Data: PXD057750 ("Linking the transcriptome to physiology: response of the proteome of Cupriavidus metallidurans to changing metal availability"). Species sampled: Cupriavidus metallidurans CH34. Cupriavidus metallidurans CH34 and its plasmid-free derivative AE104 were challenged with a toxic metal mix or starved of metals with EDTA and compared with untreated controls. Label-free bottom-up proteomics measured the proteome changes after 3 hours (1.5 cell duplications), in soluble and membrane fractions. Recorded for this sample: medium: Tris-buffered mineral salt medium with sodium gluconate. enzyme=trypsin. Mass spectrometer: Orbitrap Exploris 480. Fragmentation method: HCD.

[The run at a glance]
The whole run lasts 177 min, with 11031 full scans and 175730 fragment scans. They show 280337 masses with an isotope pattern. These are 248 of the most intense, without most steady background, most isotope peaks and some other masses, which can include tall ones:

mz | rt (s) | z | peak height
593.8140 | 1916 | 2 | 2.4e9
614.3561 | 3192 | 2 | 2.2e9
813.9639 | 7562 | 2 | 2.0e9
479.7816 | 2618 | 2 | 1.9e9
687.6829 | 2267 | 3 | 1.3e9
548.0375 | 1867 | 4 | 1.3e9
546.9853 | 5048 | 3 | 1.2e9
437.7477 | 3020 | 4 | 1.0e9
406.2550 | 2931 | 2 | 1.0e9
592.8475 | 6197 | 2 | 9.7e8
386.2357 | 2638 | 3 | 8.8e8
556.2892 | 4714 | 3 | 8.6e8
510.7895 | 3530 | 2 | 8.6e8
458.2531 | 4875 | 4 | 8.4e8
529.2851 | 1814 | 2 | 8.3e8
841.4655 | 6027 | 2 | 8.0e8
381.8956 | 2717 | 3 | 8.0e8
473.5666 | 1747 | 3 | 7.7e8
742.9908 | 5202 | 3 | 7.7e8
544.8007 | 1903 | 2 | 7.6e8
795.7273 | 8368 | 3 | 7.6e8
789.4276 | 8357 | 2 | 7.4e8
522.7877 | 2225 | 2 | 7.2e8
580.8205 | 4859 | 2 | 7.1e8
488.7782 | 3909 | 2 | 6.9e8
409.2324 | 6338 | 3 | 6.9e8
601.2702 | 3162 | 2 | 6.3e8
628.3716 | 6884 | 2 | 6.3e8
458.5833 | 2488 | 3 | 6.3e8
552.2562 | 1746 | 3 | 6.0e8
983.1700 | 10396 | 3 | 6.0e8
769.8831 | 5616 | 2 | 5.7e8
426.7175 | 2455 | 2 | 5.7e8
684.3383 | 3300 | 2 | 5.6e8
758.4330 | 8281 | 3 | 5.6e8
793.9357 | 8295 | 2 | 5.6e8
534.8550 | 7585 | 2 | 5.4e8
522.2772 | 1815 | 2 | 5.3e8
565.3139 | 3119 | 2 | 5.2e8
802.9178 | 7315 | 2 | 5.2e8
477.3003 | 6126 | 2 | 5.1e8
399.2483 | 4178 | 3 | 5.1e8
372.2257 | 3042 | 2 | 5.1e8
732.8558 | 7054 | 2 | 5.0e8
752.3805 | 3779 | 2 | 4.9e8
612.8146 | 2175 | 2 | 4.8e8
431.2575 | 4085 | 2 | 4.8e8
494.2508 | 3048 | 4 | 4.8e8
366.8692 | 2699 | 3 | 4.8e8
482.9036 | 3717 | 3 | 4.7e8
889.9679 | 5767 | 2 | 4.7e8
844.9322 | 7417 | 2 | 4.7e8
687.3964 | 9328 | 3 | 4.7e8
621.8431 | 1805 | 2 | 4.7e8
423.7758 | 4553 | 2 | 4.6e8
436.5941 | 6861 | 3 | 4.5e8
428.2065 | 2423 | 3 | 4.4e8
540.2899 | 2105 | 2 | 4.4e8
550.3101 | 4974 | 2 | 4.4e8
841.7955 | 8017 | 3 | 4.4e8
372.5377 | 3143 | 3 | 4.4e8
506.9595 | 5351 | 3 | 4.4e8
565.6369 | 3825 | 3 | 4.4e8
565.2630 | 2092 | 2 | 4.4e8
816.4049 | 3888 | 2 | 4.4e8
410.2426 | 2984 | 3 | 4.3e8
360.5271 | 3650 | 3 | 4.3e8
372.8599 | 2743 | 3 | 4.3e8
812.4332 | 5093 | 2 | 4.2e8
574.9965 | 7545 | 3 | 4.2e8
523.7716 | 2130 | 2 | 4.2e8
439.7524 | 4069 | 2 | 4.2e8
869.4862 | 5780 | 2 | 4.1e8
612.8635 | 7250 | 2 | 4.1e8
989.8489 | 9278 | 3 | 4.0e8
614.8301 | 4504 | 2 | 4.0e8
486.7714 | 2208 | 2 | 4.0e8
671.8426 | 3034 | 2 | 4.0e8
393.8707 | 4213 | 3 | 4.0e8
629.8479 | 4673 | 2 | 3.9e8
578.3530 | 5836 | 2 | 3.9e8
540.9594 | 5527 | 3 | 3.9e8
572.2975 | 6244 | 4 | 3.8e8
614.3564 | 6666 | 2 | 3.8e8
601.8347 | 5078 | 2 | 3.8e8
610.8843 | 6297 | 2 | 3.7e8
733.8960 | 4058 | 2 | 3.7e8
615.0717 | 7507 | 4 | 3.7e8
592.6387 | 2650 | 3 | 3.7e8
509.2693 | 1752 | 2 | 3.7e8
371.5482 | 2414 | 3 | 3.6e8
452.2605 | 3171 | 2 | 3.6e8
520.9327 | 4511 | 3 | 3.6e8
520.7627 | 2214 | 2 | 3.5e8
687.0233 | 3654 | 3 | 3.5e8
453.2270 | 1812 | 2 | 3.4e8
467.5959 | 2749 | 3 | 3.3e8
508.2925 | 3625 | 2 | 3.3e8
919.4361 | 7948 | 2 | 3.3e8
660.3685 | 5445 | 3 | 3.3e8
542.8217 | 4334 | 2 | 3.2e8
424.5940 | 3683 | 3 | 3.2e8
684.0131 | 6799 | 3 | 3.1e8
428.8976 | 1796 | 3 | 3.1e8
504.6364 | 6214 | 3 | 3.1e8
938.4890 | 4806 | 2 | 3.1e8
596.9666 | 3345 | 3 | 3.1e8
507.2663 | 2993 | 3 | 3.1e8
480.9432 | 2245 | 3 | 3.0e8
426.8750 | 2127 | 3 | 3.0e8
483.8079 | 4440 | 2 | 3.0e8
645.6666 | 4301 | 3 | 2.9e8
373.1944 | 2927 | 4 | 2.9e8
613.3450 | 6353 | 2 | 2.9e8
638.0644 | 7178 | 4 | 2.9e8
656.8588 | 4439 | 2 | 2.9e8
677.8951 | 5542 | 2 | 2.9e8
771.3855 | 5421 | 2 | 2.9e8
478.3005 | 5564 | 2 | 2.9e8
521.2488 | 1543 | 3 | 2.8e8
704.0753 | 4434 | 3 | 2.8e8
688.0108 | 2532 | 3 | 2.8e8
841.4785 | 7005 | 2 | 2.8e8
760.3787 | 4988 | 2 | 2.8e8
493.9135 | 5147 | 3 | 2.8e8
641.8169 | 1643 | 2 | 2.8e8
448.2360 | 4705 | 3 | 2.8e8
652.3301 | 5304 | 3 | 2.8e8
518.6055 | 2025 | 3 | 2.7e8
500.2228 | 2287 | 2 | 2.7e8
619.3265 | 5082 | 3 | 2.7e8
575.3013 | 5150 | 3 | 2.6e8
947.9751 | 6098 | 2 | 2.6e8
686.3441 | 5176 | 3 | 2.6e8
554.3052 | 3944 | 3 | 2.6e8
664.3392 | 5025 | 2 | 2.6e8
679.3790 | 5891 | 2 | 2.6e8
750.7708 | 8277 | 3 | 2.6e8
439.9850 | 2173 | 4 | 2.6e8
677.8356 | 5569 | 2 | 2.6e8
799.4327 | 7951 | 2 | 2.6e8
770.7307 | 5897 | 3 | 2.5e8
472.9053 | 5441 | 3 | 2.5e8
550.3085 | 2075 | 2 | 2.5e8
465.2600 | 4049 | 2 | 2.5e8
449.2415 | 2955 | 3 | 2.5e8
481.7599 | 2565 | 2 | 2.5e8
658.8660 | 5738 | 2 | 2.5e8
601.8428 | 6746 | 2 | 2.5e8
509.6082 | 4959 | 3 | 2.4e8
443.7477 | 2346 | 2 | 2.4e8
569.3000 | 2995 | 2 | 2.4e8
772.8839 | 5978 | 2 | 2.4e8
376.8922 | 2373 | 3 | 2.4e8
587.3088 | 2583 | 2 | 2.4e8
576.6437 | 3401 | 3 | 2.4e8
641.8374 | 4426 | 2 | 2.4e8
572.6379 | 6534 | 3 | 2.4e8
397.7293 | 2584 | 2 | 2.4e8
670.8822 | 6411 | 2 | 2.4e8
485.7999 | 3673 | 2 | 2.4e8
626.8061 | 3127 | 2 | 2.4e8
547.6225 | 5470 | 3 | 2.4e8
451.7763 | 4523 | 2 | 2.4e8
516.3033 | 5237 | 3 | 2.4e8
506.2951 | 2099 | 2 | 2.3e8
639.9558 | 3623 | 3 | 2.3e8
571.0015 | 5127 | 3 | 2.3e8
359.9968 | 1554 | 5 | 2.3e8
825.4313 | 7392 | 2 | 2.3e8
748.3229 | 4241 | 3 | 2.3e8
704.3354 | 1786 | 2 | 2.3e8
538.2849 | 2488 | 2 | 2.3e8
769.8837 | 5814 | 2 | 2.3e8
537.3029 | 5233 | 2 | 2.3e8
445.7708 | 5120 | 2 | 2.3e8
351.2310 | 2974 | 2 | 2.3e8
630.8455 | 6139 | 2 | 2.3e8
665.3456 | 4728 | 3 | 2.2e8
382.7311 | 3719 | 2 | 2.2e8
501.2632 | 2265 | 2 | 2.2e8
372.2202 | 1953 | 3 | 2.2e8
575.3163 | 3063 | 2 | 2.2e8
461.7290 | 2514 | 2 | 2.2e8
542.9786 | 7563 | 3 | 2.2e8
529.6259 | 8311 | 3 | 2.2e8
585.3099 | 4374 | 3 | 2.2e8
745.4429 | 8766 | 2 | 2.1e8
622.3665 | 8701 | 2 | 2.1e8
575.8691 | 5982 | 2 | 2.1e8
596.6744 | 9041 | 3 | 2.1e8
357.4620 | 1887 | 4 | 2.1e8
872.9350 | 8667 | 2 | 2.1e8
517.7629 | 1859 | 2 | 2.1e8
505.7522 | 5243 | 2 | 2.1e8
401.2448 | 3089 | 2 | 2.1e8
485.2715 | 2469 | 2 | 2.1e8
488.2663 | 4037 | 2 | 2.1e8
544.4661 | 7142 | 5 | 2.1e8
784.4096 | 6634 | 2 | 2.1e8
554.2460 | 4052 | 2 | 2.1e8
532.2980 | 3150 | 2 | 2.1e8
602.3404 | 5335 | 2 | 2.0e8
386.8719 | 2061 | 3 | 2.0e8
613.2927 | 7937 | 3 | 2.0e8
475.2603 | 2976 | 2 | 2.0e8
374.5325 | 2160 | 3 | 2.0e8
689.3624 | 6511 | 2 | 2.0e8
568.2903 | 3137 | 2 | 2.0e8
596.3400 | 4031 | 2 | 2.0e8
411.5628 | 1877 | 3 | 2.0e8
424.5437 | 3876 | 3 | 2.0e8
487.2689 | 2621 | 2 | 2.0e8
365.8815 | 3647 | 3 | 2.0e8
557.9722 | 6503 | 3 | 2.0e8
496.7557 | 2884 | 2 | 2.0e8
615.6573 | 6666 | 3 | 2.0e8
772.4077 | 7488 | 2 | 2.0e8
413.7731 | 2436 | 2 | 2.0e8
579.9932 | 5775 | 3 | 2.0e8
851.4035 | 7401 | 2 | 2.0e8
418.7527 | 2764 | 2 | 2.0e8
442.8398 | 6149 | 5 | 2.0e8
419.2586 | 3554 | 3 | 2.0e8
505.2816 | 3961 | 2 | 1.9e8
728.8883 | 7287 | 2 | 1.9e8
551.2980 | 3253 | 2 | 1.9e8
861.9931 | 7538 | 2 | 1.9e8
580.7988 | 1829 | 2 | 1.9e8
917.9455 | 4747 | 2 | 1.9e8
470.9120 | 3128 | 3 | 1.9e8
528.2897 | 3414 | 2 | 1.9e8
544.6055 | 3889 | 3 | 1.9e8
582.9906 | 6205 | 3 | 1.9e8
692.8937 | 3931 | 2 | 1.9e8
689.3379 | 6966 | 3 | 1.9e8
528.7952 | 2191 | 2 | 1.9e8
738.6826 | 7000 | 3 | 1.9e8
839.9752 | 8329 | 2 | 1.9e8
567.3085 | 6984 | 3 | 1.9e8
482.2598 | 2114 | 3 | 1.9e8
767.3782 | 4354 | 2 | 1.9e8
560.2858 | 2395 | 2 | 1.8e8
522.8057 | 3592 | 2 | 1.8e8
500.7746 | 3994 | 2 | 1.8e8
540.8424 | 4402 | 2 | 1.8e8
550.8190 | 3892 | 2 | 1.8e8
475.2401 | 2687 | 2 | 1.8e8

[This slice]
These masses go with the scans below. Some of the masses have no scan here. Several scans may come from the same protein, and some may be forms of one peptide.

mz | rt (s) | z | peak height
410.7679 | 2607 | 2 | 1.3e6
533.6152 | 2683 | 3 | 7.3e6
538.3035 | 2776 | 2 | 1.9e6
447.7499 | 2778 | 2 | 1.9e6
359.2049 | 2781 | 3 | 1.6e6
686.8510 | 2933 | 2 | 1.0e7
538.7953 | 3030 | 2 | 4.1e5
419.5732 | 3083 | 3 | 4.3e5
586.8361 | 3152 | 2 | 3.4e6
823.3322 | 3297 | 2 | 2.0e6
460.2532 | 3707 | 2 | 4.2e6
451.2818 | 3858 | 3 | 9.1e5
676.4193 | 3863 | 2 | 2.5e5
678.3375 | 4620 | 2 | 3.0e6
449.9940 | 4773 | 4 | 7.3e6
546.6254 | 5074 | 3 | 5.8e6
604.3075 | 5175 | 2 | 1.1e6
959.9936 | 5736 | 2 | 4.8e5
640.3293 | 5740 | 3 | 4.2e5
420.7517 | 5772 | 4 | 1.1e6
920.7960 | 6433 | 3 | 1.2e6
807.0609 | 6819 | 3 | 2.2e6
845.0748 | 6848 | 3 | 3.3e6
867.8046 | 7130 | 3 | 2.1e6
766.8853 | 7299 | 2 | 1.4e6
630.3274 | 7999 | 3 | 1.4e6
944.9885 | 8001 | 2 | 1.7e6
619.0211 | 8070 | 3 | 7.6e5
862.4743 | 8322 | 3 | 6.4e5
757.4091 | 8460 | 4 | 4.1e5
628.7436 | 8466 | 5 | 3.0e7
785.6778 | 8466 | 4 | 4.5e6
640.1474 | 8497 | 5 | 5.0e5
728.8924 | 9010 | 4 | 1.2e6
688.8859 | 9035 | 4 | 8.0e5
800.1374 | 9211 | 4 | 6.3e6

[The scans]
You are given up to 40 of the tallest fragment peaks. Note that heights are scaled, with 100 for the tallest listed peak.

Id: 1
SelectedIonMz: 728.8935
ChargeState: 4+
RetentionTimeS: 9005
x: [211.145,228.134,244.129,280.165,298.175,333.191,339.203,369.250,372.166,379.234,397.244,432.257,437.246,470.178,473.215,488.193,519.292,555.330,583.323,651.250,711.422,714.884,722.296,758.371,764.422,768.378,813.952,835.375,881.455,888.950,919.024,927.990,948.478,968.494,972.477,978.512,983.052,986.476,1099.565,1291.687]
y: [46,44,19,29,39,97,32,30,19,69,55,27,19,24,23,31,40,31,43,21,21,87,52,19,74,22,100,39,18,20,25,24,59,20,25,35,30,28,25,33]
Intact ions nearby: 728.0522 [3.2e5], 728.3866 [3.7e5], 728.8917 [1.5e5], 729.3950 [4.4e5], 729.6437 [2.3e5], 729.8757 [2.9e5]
Peptide call: LPEHYGALSPILHVVPLQLLAYHTAC[Carbamidomethyl], 0.99
Matched peaks: b15^2 = 813.95; b13^2 = 714.88; b14^2 = 764.42; y8 = 948.48; y6 = 722.30; b2 = 211.15; internal LSP = 298.18; y7 = 835.38; b12 = 1291.69; internal PLQ = 339.20; y4 = 488.19; b18^2 = 983.05; internal LSP-H2O = 280.17; b17^2 = 919.02; y4-H2O = 470.18; internal AYHT = 473.22; b7 = 768.38; y5 = 651.25; b9 = 968.49; internal AYH = 372.17; b8 = 881.46

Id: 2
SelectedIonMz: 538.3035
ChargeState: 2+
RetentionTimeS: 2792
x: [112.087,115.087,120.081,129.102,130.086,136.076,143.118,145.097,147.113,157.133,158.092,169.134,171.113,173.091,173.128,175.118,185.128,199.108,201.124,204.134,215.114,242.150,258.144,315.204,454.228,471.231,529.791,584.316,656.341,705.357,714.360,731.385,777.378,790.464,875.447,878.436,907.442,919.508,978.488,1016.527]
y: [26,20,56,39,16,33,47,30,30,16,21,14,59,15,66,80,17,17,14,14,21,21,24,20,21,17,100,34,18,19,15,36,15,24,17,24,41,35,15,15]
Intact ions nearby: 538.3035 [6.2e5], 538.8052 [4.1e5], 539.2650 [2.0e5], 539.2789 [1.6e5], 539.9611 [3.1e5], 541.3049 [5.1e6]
Peptide call: RENALFLGR, 0.99
Matched peaks: parent-NH3^2 = 529.79; y1 = 175.12; immonium F = 120.08; b6 = 731.39; y8 = 919.51; b5 = 584.32; immonium R-NH3 = 112.09; y7 = 790.46; y1-NH3 = 158.09; y2-NH3 = 215.11; b4 = 471.23; b6-NH3 = 714.36

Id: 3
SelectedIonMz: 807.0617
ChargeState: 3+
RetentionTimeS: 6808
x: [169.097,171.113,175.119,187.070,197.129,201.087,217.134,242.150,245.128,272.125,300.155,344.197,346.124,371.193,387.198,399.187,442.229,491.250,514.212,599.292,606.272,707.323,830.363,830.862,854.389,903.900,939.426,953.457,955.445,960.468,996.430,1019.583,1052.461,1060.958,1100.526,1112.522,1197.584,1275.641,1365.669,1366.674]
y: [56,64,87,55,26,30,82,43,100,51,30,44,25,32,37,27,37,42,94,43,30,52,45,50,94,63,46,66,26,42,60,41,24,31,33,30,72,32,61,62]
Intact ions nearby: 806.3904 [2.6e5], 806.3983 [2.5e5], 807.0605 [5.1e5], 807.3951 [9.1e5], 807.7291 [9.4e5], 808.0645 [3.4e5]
Peptide call: AVAEAPATEDVPAPFVFTDSAADK, 0.99
Matched peaks: y8 = 854.39; internal PATED = 514.21; y11 = 1197.58; y9 = 953.46; b2 = 171.11; y13 13C = 1366.67; y13 = 1365.67; y7 = 707.32; internal AEA = 272.13; internal PFV = 344.20; y11^2 = 599.29; b3 = 242.15; y5 = 491.25; b5 = 442.23; y10 = 1100.53; b4 = 371.19; internal VAE = 300.16; y6 = 606.27; internal PATE = 399.19; b10 = 955.45; internal TED = 346.12

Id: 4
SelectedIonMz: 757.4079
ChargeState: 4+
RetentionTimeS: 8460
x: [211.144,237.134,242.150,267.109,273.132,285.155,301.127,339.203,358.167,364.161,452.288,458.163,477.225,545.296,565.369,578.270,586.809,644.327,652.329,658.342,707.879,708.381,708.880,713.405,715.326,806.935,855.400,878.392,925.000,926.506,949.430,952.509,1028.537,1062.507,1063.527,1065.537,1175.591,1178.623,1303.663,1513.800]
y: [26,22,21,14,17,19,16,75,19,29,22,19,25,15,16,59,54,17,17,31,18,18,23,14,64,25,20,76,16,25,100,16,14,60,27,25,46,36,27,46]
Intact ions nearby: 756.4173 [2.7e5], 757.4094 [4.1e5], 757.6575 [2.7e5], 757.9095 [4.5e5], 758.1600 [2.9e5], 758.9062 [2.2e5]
Peptide call: PEHYGALSPILHVVPLQLLAYHTAC[Carbamidomethyl]AR, 0.99
Matched peaks: y8 = 949.43; y7 = 878.39; internal PLQ = 339.20; y6 = 715.33; y9 = 1062.51; y5 = 578.27; y10 = 1175.59; b14 = 1513.80; b11 = 1178.62; b12^2 = 658.34; b3 = 364.16; y11 = 1303.66; internal PI = 211.14; b10 = 1065.54; y14^2 = 806.94; b17^2 = 926.51; y4 = 477.23; y12^2 = 708.88; internal PLQL = 452.29; internal HV = 237.13; internal LQ = 242.15; b8 = 855.40; y6^2 = 358.17; b13^2 13C = 708.38; b13^2 = 707.88; internal HY-CO = 273.13; y11^2 = 652.33; internal HY = 301.13; internal PLQLL = 565.37; y16^2 = 925.00; internal EH = 267.11

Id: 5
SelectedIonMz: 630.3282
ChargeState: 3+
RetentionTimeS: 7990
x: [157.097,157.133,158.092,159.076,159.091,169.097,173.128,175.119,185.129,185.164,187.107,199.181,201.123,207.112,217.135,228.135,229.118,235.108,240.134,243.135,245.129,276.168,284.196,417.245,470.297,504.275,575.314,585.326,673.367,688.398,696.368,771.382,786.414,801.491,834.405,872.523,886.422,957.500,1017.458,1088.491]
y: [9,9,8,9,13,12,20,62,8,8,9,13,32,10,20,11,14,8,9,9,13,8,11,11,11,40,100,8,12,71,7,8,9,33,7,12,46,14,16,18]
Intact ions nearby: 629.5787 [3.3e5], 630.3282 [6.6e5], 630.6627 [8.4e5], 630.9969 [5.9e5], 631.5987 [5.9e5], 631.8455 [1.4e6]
Peptide call: DLKLDADDMALIASLER, 0.99
Matched peaks: y5 = 575.31; y6 = 688.40; y1 = 175.12; b8 = 886.42; y4 = 504.28; y7 = 801.49; a2 = 201.12; b10 = 1088.49; b9 = 1017.46; b2 = 229.12; y8 = 872.52; y3 = 417.25; b4 = 470.30; internal LE = 243.14; internal AL-CO = 157.13; internal AS = 159.08; y1-NH3 = 158.09; internal AL = 185.13; b7 = 771.38; b5 = 585.33

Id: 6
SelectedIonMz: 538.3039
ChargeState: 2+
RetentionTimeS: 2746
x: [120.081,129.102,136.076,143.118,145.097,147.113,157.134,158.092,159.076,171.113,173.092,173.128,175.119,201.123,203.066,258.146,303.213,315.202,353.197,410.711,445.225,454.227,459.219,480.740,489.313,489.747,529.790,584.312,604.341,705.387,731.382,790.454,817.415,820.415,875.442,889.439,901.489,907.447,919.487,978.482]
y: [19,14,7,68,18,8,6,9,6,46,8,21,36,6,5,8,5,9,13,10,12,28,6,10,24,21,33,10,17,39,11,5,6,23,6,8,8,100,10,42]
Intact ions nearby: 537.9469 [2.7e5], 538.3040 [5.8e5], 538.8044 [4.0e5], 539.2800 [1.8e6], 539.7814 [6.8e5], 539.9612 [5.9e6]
The same precursor as scan 2. Recurring here: scan 2's b5, b6, y1, y7 and y8.
Peptide call: RENALFLGR, 0.99
Matched peaks: y1 = 175.12; parent-NH3^2 = 529.79; immonium F = 120.08; b6 = 731.38; y8 = 919.49; b5 = 584.31; y1-NH3 = 158.09; b8 = 901.49; y7 = 790.45

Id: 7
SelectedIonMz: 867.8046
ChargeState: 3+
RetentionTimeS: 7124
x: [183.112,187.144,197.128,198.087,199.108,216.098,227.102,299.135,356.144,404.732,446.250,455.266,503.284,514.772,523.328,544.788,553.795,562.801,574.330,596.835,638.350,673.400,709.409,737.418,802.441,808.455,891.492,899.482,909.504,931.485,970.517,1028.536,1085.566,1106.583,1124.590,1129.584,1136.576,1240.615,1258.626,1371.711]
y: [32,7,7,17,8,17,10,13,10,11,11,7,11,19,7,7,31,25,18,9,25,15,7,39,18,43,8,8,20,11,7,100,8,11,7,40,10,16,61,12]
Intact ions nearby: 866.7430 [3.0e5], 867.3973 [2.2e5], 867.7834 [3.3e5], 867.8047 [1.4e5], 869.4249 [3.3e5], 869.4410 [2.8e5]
Peptide call: HGPLALVTEAM[Oxidation]PVVTVAPNDALLEK, 0.60
Matched peaks: y7 = 802.44; b11 = 1136.58; y8 = 899.48; b18-H2O^2 = 891.49; y9 = 970.52

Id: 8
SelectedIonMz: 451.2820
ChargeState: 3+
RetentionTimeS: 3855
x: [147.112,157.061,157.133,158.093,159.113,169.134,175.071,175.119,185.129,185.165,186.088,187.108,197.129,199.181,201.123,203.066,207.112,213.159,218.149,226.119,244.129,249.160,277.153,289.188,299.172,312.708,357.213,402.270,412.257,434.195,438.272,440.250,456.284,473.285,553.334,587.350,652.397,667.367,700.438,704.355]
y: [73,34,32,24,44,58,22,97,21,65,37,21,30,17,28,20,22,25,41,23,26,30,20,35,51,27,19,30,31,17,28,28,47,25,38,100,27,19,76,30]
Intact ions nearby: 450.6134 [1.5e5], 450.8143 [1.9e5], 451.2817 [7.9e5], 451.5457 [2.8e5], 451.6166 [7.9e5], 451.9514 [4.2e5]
Peptide call: VLKDPVLGQIAAK, 0.99
Matched peaks: y6 = 587.35; y7 = 700.44; y1 = 147.11; a2 = 185.17; internal PV-CO = 169.13; internal LGQ = 299.17; b4 = 456.28; y2 = 218.15; b5 = 553.33; internal GQ = 186.09; y3 = 289.19; internal IA-CO = 157.13; internal LGQI = 412.26; y4 = 402.27; internal PV = 197.13; internal KDPV = 440.25; y2-NH3 = 201.12; b4-H2O = 438.27; b6 = 652.40; internal KD = 244.13; b2 = 213.16; internal GQ-CO = 158.09; internal IA = 185.13; internal LKD = 357.21

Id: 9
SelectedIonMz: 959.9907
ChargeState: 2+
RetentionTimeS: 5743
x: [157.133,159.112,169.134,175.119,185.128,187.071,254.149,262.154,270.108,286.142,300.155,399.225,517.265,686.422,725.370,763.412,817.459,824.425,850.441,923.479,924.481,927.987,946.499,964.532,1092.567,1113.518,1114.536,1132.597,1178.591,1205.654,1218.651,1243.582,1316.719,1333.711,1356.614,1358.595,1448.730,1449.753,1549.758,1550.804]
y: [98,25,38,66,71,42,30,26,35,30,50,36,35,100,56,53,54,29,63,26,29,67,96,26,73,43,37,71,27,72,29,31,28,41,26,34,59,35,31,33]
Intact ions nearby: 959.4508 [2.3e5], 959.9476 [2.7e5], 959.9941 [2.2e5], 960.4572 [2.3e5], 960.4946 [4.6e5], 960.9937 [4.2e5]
Peptide call: GEIATNQIELSPYLQSR, 0.90
Matched peaks: y8-NH3 = 946.50; y9 = 1092.57; y10 = 1205.65; y1 = 175.12; y7 = 850.44; y6 = 763.41; b3 = 300.16; b2 = 187.07; y11 = 1333.71; y2 = 262.15
Probable co-eluting peptide: LGIDYNETTADGC[Carbamidomethyl]FTLK [z=2] - b4 = 399.23; y6 = 725.37; y10 = 1113.52; y12 = 1356.61

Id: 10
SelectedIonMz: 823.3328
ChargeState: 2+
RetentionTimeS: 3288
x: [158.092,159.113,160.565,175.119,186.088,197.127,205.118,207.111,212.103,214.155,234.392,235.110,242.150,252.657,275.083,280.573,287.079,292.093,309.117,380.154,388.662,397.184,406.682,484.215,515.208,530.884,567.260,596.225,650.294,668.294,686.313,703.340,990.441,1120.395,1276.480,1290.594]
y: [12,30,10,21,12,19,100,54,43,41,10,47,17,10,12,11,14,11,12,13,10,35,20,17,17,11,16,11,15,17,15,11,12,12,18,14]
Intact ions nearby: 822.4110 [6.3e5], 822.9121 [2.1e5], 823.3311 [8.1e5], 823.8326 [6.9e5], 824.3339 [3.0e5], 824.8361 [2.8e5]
Peptide call: NPNASTTC[Carbamidomethyl]GC[Carbamidomethyl]GSSFSV, 0.90
Matched peaks: y2 = 205.12; b2 = 212.10; b4 = 397.18; b13-H2O = 1276.48; b5 = 484.22; b7-H2O = 668.29; b6-H2O = 567.26; b7 = 686.31; b4-NH3 = 380.15; b3-NH3 = 309.12; internal GC[Carbamidomethyl]G = 275.08

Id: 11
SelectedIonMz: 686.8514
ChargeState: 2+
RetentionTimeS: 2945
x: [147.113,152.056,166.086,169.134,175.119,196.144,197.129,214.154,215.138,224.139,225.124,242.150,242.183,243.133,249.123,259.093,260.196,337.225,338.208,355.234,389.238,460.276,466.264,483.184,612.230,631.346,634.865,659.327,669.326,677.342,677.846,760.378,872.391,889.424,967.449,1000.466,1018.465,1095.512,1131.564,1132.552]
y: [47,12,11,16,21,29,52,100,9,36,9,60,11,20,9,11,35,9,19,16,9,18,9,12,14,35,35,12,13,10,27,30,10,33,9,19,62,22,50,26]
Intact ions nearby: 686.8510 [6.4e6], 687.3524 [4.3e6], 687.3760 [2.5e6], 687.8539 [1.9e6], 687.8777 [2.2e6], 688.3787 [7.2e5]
Peptide call: QLIEEEGNAELK, 0.99
Matched peaks: a2 = 214.15; y9 = 1018.47; b2 = 242.15; y10 = 1131.56; y1 = 147.11; b2-H2O = 224.14; y2 = 260.20; y6 = 631.35; y8 = 889.42; y7 = 760.38; parent-H2O^2 = 677.85; internal IE = 243.13; b3-NH3 = 338.21; y9-H2O = 1000.47; y4 = 460.28; b3 = 355.23; internal EE = 259.09; y8-NH3 = 872.39; b2-NH3 = 225.12; b4-H2O = 466.26; b9-NH3 = 967.45; internal IE-CO = 215.14; y3 = 389.24; b3-H2O = 337.23

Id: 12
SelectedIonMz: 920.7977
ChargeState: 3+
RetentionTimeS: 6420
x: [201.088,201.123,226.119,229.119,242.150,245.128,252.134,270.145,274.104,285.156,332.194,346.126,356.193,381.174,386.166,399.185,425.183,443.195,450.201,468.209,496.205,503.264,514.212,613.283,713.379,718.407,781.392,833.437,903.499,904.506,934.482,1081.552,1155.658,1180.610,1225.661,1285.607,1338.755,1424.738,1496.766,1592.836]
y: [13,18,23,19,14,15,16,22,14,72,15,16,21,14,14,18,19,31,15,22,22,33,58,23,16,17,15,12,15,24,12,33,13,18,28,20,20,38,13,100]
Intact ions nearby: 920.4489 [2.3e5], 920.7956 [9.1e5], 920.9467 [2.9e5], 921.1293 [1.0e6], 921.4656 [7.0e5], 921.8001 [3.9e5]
Peptide call: NAVAEAPATEDVPAPFVFTDSAADKVK, 0.90
Matched peaks: y15 = 1592.84; b3 = 285.16; internal PATED = 514.21; y13 = 1424.74; y10 = 1081.55; internal PATEDV = 613.28; b5-NH3 = 468.21; internal PAT = 270.15; b4 = 356.19; y11 = 1180.61; internal PATE = 399.19; y7 = 718.41; internal TED = 346.13; internal PAT-H2O = 252.13; internal DSA = 274.10; internal AVA = 242.15; y9 = 934.48; y8 = 833.44

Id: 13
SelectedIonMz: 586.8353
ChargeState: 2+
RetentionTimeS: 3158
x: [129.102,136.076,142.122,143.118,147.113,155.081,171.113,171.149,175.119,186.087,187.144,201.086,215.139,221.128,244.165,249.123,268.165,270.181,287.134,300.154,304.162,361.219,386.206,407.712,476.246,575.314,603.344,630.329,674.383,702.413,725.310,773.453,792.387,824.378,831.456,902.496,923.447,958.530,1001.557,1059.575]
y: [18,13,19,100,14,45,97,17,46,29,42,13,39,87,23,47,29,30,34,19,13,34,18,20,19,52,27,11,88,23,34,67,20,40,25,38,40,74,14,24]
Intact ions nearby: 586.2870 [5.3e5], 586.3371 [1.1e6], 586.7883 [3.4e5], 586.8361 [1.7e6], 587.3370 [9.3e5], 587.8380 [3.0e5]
Peptide call: LTGQVVVDSVR, 0.99
Matched peaks: y6 = 674.38; y9 = 958.53; y7 = 773.45; y5 = 575.31; y1 = 175.12; a2 = 187.14; b2 = 215.14; y3 = 361.22; internal TGQ = 287.13; y10 = 1059.58; a3 = 244.17; y4 = 476.25; internal TGQV = 386.21

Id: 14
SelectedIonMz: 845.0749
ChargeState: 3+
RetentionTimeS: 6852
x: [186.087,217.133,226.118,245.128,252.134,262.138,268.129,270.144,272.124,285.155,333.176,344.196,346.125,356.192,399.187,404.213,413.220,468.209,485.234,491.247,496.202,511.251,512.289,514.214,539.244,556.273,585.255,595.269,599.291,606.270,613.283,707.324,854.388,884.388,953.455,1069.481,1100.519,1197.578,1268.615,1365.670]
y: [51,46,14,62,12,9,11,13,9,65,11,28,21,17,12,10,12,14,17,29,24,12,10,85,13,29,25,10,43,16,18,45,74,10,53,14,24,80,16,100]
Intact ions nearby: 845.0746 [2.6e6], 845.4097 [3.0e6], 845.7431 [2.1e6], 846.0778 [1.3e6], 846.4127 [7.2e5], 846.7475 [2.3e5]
Against scan 3, the neutral mass is about 114.04 Da heavier. Recurring here: that scan's y6, y7, y8, y9, y10, y11, y11^2 and y13. Shifted by that mass: that scan's b2 to 285.16 (b3 here), b3 to 356.19 (b4 here), b4 to 485.23 (b5 here), b5 to 556.27 (b6 here), b10 to 1069.48 (b11 here).
Peptide call: NAVAEAPATEDVPAPFVFTDSAADK, 0.99
Matched peaks: y13 = 1365.67; internal PATED = 514.21; y11 = 1197.58; y8 = 854.39; b3 = 285.16; internal PF = 245.13; y9 = 953.46; b2 = 186.09; internal PF-CO = 217.13; y7 = 707.32; y11^2 = 599.29; y5 = 491.25; b6 = 556.27; internal PFV = 344.20; y10 = 1100.52; internal TED = 346.13; internal PATEDV = 613.28; b4 = 356.19; b5 = 485.23; y12 = 1268.62; y6 = 606.27; b5-NH3 = 468.21; b11 = 1069.48; internal PAT = 270.14; b6-NH3 = 539.24; internal PAPF = 413.22; internal PATE = 399.19; internal PAT-H2O = 252.13; y3 = 333.18; b3-NH3 = 268.13; internal PAPFV = 512.29; y4 = 404.21; y2 = 262.14; internal AEA = 272.12

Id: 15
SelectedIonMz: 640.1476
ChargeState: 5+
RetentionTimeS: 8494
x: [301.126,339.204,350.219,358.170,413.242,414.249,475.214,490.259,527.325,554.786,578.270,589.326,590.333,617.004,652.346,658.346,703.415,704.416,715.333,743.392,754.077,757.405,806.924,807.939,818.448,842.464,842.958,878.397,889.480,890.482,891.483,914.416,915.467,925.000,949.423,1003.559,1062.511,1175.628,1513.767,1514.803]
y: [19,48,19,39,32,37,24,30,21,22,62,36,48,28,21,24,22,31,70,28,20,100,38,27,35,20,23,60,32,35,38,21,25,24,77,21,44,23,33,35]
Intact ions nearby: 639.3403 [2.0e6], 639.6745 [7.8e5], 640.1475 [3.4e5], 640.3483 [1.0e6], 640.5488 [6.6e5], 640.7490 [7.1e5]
Peptide call: [Carbamidomethyl]-LPEHYGALSPILHVVPLQLLAYHTAC[Carbamidomethyl]AR, 0.20 or LPEH[Carbamidomethyl]YGALSPILHVVPLQLLAYHTAC[Carbamidomethyl]AR, 0.15
These differ only in where the modification sits.
Matched peaks (first sequence): y13^2 = 757.41; y8 = 949.42; y6 = 715.33; y5 = 578.27; y7 = 878.40; internal PLQ = 339.20; y9 = 1062.51; y6^2 = 358.17; y14^2 = 806.92; y13 = 1513.77; b13^2 = 743.39; y16^3 = 617.00; y8^2 = 475.21; y16^2 = 925.00; b15^2 = 842.46; internal HY = 301.13; internal LHV = 350.22

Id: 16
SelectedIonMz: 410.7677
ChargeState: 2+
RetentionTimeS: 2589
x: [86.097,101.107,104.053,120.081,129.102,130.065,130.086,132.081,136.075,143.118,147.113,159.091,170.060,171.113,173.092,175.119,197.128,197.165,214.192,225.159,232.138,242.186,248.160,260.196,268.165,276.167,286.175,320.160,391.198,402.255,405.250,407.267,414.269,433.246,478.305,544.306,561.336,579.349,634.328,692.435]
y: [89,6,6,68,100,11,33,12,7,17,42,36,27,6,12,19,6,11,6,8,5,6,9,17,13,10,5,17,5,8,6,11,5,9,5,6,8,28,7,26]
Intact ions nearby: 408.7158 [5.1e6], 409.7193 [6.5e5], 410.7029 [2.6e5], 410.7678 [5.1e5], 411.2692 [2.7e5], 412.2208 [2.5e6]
Peptide call: KLTAFLK, 0.99
Matched peaks: y1-H2O = 129.10; immonium L/I = 86.10; immonium F = 120.08; y1 = 147.11; y1-NH3 = 130.09; y5 = 579.35; y6 = 692.44; y2 = 260.20; internal TAF = 320.16; internal LTA-H2O = 268.17; internal TA = 173.09; y3 = 407.27; internal LTAF = 433.25; b5 = 561.34; b2-NH3 = 225.16; parent-NH3^2 = 402.26; b5-NH3 = 544.31; a1 = 101.11; b2 = 242.19; a2 = 214.19; y4 = 478.31; internal LTA = 286.18; b4 = 414.27

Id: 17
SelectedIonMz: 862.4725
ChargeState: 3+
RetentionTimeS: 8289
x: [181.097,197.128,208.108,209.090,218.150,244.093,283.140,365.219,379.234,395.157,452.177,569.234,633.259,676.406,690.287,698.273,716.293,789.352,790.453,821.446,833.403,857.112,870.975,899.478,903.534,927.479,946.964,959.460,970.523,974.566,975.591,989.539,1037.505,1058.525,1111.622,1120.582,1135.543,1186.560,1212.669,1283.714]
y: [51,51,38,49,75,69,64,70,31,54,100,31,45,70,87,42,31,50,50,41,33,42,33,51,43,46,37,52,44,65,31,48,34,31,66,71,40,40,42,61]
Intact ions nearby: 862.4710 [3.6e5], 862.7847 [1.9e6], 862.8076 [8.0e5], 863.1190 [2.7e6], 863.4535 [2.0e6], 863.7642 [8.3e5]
Peptide call: HGPLALVTEAMPVVTVAPNDALLEK, 0.60
Matched peaks: b11 = 1120.58; y8 = 899.48; b10 = 989.54; y9 = 970.52

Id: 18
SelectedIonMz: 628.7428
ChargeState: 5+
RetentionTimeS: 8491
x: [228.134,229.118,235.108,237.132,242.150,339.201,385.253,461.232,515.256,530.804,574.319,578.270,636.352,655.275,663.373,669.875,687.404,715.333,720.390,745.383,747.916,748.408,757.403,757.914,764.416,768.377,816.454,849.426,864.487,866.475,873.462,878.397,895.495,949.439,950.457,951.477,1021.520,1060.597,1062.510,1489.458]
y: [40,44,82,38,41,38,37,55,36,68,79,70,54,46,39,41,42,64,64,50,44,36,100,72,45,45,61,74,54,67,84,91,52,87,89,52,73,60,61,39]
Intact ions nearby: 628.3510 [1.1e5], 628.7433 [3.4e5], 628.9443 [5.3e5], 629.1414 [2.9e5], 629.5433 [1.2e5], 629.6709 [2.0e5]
Against scan 4, the neutral mass is about 113.08 Da heavier. The peaks in common include that scan's y5, y6, y7, y8 and y9. Shifted by that mass, divided by the ion's charge: scan 4's b13^2 to 764.42 (b14^2 here).
Peptide call: LPEHYGALSPILHVVPLQLLAYHTAC[Carbamidomethyl]AR, 0.90
Matched peaks: y13^2 = 757.40; y7 = 878.40; b9-H2O = 950.46; y8 = 949.44; y5 = 578.27; y6 = 715.33; y9 = 1062.51; b14^2 = 764.42; b7 = 768.38; internal GAL = 242.15; internal PLQ = 339.20; y13-H2O^2 = 748.41

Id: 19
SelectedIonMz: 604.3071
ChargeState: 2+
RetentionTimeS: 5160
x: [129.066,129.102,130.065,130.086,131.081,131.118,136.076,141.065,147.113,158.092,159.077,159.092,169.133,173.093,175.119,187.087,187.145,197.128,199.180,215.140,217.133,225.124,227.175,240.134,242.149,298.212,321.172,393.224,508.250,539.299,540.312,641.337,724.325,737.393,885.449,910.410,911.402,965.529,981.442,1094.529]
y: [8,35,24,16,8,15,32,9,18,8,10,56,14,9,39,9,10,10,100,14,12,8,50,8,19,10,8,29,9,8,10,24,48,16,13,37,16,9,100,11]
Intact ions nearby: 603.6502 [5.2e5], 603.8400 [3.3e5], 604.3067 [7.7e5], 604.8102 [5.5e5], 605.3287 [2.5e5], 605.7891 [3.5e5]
Peptide call: IIAWSEDFAR, 0.99
Matched peaks: a2 = 199.18; y8 = 981.44; immonium W = 159.09; b2 = 227.18; y6 = 724.33; y1 = 175.12; y7 = 910.41; y3 = 393.22; y9 = 1094.53; b3 = 298.21; y4 = 508.25; y1-NH3 = 158.09

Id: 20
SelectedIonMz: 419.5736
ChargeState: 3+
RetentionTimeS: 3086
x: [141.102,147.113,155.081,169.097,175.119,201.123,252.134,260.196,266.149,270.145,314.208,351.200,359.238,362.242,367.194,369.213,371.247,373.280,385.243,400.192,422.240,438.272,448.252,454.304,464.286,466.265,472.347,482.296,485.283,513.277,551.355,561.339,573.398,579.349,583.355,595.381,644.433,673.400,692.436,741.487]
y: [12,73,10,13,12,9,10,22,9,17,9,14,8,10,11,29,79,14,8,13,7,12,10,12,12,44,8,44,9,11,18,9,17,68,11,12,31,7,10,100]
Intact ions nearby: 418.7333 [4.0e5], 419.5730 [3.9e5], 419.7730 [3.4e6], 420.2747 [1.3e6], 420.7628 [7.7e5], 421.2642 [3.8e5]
Peptide call: RENLASNLLAR, 0.60
Matched peaks: b3 = 400.19; y1 = 175.12; b4 = 513.28; a4 = 485.28; y3 = 359.24; y6 = 673.40

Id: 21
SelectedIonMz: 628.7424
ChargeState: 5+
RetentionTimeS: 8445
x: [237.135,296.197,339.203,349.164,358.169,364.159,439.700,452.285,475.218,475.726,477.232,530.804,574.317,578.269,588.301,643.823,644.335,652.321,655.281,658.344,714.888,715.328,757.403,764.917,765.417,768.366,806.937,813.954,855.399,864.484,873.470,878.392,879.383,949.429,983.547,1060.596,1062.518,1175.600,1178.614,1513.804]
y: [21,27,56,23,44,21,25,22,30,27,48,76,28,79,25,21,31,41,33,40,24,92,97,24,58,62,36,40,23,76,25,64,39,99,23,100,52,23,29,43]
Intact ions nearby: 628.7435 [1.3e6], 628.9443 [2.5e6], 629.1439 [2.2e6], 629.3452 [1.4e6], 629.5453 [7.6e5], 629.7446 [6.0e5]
Same precursor as scan 18. Recurring here: that scan's b7, y5, y6, y7, y8, y9 and y13^2.
Peptide call: LPEHYGALSPILHVVPLQLLAYHTAC[Carbamidomethyl]AR, 0.98
Matched peaks: y8 = 949.43; y13^2 = 757.40; y6 = 715.33; y5 = 578.27; y7 = 878.39; b7 = 768.37; internal PLQ = 339.20; y9 = 1062.52; y4 = 477.23; y6^2 = 358.17; y13 = 1513.80; y11^2 = 652.32; b15^2 = 813.95; y14^2 = 806.94; internal PEHYGA = 655.28; y8^2 = 475.22; b11 = 1178.61; internal VVP = 296.20; y10^2 = 588.30; y7^2 = 439.70; b13^2 = 714.89; b6^2 = 349.16; y10 = 1175.60; internal PLQL = 452.29; internal HV = 237.14; y11-NH3^2 = 643.82; internal PEH = 364.16

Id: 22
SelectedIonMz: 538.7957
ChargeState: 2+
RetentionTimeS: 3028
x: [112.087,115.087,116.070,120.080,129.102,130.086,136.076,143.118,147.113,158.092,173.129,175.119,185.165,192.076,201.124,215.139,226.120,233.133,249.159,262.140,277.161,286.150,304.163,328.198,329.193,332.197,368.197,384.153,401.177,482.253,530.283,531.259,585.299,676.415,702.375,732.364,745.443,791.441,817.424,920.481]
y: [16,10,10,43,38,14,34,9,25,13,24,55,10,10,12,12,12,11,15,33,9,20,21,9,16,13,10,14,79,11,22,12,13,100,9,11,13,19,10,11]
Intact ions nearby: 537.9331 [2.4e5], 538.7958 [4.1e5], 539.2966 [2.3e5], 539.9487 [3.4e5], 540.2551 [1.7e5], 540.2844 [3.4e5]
Compared with scan 6, this peptide measures about 0.98 Da heavier. Shared peaks include scan 6's y1. Shifted by that mass: scan 6's b5 to 585.30, b6 to 732.36, y7 to 791.44, y8 to 920.48.
Peptide call: REN[Deamidated]ALFLGR, 0.99
Matched peaks: y6 = 676.42; b3 = 401.18; y1 = 175.12; immonium F = 120.08; parent-NH3^2 = 530.28; b2 = 286.15; y7 = 791.44; immonium R-NH3 = 112.09; b3-NH3 = 384.15; b5 = 585.30; y1-NH3 = 158.09; internal ALF = 332.20; b6 = 732.36; y8 = 920.48; y3-NH3 = 328.20

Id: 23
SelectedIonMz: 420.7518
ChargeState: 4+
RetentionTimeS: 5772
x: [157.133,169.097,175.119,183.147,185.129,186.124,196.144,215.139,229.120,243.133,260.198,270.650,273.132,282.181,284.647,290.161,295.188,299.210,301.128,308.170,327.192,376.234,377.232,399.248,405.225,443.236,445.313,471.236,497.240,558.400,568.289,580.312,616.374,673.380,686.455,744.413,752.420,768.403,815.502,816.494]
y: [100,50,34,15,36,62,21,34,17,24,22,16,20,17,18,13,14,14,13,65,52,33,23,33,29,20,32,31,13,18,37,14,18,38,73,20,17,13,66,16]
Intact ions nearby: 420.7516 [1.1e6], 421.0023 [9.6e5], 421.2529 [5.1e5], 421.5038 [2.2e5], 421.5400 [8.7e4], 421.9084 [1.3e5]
Peptide call: GLHYPIALEGALK[Carbamidomethyl]LK, 0.85 or GLHYPIALEGALKLK[Carbamidomethyl], 0.05
These differ only in where the modification sits.
Matched peaks (first sequence): y6 = 686.46; y7 = 815.50; b3 = 308.17; b5 = 568.29; y7-H2O^2 = 399.25; y3 = 445.31; b4 = 471.24; y2 = 260.20; y4 = 558.40; b5^2 = 284.65; b7 = 752.42; internal PIA = 282.18; b3-H2O = 290.16

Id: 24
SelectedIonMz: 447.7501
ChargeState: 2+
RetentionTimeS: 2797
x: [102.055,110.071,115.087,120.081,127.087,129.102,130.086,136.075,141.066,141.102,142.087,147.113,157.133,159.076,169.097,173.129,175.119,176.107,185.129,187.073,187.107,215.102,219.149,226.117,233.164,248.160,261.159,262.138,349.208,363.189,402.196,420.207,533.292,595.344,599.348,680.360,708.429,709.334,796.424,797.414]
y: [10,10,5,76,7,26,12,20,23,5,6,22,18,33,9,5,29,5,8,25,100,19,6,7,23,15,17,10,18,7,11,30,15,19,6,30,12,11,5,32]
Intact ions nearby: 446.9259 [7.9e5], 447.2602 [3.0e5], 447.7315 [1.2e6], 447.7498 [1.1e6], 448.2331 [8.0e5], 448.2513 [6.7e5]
Peptide call: GELFVTTK, 0.99
Matched peaks: immonium F = 120.08; a2 = 159.08; y1-H2O = 129.10; b2 = 187.07; y1 = 147.11; y5 = 595.34; y3 = 349.21; y2 = 248.16; y6 = 708.43; y1-NH3 = 130.09; immonium E = 102.06
Probable co-eluting peptide: DVFLGTDK [z=2] - b2 = 215.10; y2 = 262.14; y3 = 363.19; y4 = 420.21; y5 = 533.29; y6 = 680.36

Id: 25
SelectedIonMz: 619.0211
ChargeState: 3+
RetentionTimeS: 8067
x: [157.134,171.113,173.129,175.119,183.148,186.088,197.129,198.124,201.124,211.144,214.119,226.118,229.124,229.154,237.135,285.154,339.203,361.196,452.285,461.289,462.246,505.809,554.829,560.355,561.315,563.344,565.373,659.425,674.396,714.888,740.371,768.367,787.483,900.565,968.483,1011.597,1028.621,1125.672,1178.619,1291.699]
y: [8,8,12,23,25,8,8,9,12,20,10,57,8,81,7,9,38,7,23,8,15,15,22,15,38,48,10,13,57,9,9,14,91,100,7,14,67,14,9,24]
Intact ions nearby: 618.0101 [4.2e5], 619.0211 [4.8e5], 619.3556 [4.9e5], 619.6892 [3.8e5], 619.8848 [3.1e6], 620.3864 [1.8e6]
Compared with scan 1, the neutral mass is about 1057.50 Da lighter. Recurring here: that scan's b2, b7, b9, b12 and b13^2.
Peptide call: LPEHYGALSPILHVVPL, 0.90
Matched peaks: y2 = 229.15; a2 = 183.15; b12 = 1291.70; b2 = 211.14; b7 = 768.37; b11 = 1178.62; a7 = 740.37; b13^2 = 714.89; b9 = 968.48

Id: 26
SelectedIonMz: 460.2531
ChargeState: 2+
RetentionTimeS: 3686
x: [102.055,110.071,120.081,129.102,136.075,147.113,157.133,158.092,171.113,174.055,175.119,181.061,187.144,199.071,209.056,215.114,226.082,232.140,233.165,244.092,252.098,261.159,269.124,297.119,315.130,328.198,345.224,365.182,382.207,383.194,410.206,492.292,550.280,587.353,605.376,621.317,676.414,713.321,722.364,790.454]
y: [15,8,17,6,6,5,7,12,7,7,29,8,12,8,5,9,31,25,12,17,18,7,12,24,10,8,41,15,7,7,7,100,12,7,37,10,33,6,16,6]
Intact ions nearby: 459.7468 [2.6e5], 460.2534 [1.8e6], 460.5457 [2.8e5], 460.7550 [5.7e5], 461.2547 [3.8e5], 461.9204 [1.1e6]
Against scan 2, the neutral mass is about 156.10 Da lighter. The peaks in common include scan 2's y1 and y7. Shifted by that mass: scan 2's b4 to 315.13 (b3 here).
Peptide call: ENALFLGR, 0.99
Matched peaks: y4 = 492.29; y3 = 345.22; y5 = 605.38; y6 = 676.41; b2-H2O = 226.08; y1 = 175.12; y2 = 232.14; b3-H2O = 297.12; b2 = 244.09; immonium F = 120.08; a1 = 102.06; y1-NH3 = 158.09; internal LF-CO = 233.17; b3 = 315.13; y2-NH3 = 215.11; y3-NH3 = 328.20; internal LF = 261.16; b4-H2O = 410.21; internal LG = 171.11; y7 = 790.45

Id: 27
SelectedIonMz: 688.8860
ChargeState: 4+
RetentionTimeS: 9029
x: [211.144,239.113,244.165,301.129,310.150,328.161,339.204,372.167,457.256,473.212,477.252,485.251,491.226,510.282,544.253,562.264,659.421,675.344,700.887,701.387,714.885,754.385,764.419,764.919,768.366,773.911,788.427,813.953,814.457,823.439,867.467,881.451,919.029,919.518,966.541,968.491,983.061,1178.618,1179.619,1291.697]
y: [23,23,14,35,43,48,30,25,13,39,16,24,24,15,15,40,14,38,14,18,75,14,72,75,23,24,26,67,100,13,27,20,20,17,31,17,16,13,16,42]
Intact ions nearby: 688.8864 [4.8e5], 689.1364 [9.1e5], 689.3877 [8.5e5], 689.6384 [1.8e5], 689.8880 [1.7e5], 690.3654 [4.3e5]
Against scan 1, this peptide measures about 160.03 Da lighter. The peaks in common include scan 1's b8, b9, b12, b13^2, b14^2, b15^2, b17^2 and b18^2. Shifted by that mass: scan 1's y4 to 328.16 (y3 here), y5 to 491.23 (y4 here), y6 to 562.26 (y5 here), y7 to 675.34 (y6 here).
Peptide call: LPEHYGALSPILHVVPLQLLAYHTA, 0.99
Matched peaks: b15^2 13C = 814.46; b14^2 13C = 764.92; b13^2 = 714.89; b14^2 = 764.42; b15^2 = 813.95; y3 = 328.16; y3-H2O = 310.15; b12 = 1291.70; y5 = 562.26; y4-H2O = 473.21; y6 = 675.34; internal HY = 301.13; internal PLQ = 339.20; y7 = 788.43; internal AYH = 372.17; internal LAYH = 485.25; y4 = 491.23; b2 = 211.14; internal HT = 239.11; b7 = 768.37; b17^2 = 919.03; b8 = 881.45; b9 = 968.49; b18^2 = 983.06; b4 = 477.25; b11 13C = 1179.62; y5-H2O = 544.25; internal PILHVV = 659.42; b11 = 1178.62

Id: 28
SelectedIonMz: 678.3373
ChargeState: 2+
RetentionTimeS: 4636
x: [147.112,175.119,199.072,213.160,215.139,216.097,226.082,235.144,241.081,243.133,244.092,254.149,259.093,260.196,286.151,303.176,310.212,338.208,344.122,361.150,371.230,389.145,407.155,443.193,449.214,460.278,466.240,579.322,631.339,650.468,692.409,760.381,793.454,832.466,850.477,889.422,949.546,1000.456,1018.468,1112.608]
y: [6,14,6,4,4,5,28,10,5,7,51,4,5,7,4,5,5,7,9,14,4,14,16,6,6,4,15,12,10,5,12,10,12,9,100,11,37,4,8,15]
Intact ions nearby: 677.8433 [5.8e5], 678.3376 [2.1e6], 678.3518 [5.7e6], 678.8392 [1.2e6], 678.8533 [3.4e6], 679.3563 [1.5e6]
Against scan 11, this peptide measures about 17.03 Da lighter. Shared peaks include scan 11's y1, y2, y4, y6, y7, y8 and y9. Moved by the same mass: scan 11's b3 to 338.21.
Peptide call: [Gln->pyro-Glu]-QLIEEEGNAELK, 0.90
Matched peaks: y8 = 889.42; y7 = 760.38; y6 = 631.34; y9 = 1018.47; b3 = 338.21; y2 = 260.20; y1 = 147.11; a3 = 310.21; y3-H2O = 371.23; y9-H2O = 1000.46; y4 = 460.28

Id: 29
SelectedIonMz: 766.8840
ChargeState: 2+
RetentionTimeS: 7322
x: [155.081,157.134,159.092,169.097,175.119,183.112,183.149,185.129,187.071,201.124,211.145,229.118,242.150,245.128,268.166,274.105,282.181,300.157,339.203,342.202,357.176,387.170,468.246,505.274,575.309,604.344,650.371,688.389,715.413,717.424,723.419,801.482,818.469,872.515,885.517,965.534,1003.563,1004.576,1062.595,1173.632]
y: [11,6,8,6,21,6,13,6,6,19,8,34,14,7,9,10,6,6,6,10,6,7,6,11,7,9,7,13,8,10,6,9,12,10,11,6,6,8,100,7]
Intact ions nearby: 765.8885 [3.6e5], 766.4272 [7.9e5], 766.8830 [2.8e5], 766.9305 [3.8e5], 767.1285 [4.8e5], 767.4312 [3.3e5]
Relative to scan 5, this peptide measures about 356.21 Da lighter. Shared peaks include scan 5's y1, y5, y6, y7 and y8. Shifted by that mass: scan 5's b5 to 229.12 (b2 here).
Peptide call: LDADDMALIASLER, 0.99
Matched peaks: b2 = 229.12; y1 = 175.12; a2 = 201.12; y6 = 688.39; y8 = 872.52; y7 = 801.48; y5 = 575.31; b3 = 300.16; y9 = 1003.56

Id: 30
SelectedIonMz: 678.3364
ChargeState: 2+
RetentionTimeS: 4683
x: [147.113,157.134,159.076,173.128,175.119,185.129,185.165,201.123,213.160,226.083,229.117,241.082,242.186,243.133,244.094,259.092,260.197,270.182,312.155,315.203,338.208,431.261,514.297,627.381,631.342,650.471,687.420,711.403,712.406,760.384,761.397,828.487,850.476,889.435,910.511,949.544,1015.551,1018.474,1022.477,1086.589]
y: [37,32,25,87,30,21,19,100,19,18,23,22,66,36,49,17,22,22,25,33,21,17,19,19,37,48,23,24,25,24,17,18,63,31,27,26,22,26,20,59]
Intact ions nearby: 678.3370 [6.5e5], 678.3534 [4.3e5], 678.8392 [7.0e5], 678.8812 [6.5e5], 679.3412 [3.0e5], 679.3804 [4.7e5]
The same precursor as scan 28. Recurring here: that scan's b3, y1, y2, y6, y7, y8 and y9.
Peptide call: [Gln->pyro-Glu]-QLIEEEGNAELK, 0.99
Matched peaks: y2-H2O = 242.19; y1 = 147.11; y6 = 631.34; y8 = 889.44; y9 = 1018.47; y7 = 760.38; y2 = 260.20; b3 = 338.21

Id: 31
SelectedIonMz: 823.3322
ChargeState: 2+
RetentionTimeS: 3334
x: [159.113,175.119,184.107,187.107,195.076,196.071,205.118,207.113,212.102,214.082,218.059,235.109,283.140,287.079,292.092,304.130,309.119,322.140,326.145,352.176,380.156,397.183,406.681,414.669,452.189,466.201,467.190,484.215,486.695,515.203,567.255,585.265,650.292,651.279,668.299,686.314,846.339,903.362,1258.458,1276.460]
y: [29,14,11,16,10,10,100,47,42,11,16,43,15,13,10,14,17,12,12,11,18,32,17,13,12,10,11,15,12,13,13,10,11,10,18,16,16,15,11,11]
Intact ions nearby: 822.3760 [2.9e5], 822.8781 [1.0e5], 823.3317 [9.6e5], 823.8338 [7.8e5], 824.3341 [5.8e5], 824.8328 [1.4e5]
Same precursor as scan 10. Shared peaks include that scan's b2, b4, b5, b7 and y2.
Peptide call: NPNASTTC[Carbamidomethyl]GC[Carbamidomethyl]GSSFSV, 0.99
Matched peaks: y2 = 205.12; internal SF-CO = 207.11; internal SF = 235.11; b2 = 212.10; b4 = 397.18; b4-NH3 = 380.16; b7-H2O = 668.30; b3-NH3 = 309.12; b7 = 686.31; internal C[Carbamidomethyl]G = 218.06; y2-H2O = 187.11; b8 = 846.34; internal PNA = 283.14; b9 = 903.36; b5 = 484.22; internal SSF-H2O = 304.13; b6-H2O = 567.26; b3 = 326.15; internal SSF = 322.14; b13-H2O = 1276.46; b5-NH3 = 467.19; a2 = 184.11; b5-H2O = 466.20; b2-NH3 = 195.08; b6 = 585.27

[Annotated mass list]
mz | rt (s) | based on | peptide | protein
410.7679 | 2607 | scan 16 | KLTAFLK | dkgB
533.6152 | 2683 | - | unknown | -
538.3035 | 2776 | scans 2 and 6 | RENALFLGR | glmS
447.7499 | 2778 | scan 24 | GELFVTTK | dkgB
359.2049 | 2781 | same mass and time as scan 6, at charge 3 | RENALFLGR | glmS
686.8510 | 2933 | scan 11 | QLIEEEGNAELK | erpA
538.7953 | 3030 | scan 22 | REN[Deamidated]ALFLGR | glmS
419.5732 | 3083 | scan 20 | RENLASNLLAR (uncertain) | dkgB, if the peptide is right
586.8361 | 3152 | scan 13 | LTGQVVVDSVR | dkgB
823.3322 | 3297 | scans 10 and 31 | NPNASTTC[Carbamidomethyl]GC[Carbamidomethyl]GSSFSV | erpA
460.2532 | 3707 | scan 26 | ENALFLGR | glmS
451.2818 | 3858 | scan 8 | VLKDPVLGQIAAK | dkgB
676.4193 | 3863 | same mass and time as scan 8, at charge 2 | VLKDPVLGQIAAK | dkgB
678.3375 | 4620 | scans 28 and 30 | [Gln->pyro-Glu]-QLIEEEGNAELK | erpA
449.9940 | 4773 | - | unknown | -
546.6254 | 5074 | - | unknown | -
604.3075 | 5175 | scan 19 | IIAWSEDFAR | glmS
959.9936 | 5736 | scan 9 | GEIATNQIELSPYLQSR | dkgB
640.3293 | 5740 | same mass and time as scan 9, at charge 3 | GEIATNQIELSPYLQSR | dkgB
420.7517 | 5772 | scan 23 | GLHYPIALEGALK[Carbamidomethyl]LK (site uncertain) | glmS
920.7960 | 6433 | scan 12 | NAVAEAPATEDVPAPFVFTDSAADKVK | erpA
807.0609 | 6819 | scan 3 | AVAEAPATEDVPAPFVFTDSAADK | erpA
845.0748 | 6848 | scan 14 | NAVAEAPATEDVPAPFVFTDSAADK | erpA
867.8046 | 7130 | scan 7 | HGPLALVTEAM[Oxidation]PVVTVAPNDALLEK (uncertain) | glmS, if the peptide is right
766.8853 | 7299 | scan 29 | LDADDMALIASLER | dkgB
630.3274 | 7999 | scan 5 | DLKLDADDMALIASLER | dkgB
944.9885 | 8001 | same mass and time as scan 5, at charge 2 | DLKLDADDMALIASLER | dkgB
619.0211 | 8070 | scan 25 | LPEHYGALSPILHVVPL | glmS
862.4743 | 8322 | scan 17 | HGPLALVTEAMPVVTVAPNDALLEK (uncertain) | glmS, if the peptide is right
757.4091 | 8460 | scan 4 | PEHYGALSPILHVVPLQLLAYHTAC[Carbamidomethyl]AR | glmS
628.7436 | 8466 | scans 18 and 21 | LPEHYGALSPILHVVPLQLLAYHTAC[Carbamidomethyl]AR | glmS
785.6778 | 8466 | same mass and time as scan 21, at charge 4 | LPEHYGALSPILHVVPLQLLAYHTAC[Carbamidomethyl]AR | glmS
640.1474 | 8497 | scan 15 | [Carbamidomethyl]-LPEHYGALSPILHVVPLQLLAYHTAC[Carbamidomethyl]AR (only a guess) | glmS, if the peptide is right
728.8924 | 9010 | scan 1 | LPEHYGALSPILHVVPLQLLAYHTAC[Carbamidomethyl] | glmS
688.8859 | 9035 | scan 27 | LPEHYGALSPILHVVPLQLLAYHTA | glmS
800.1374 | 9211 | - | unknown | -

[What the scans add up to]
- Scans 1, 2, 4, 6, 18, 19, 21, 22, 23, 25, 26 and 27: 9 peptides of Glutamine--fructose-6-phosphate aminotransferase [isomerizing] (glmS, Q1LS03). These scans cover residues 458-491 and 568-595 of its 612 residues. Scans 7, 15 and 17 may belong here too.
- Scans 3, 10, 11, 12, 14, 28, 30 and 31: 5 peptides of Putative iron-sulfur cluster insertion protein ErpA (erpA, Q1LRC6). These scans cover residues 2-40 and 107-122 of its 122 residues.
- Scans 5, 8, 9, 13, 16, 24 and 29: 7 peptides of 2,5-diketo-D-gluconate reductase B (dkgB, Q1LCA3). These scans cover residues 13-23, 57-64, 146-169, 186-198 and 236-252 of its 267 residues. Scan 20 may belong here too.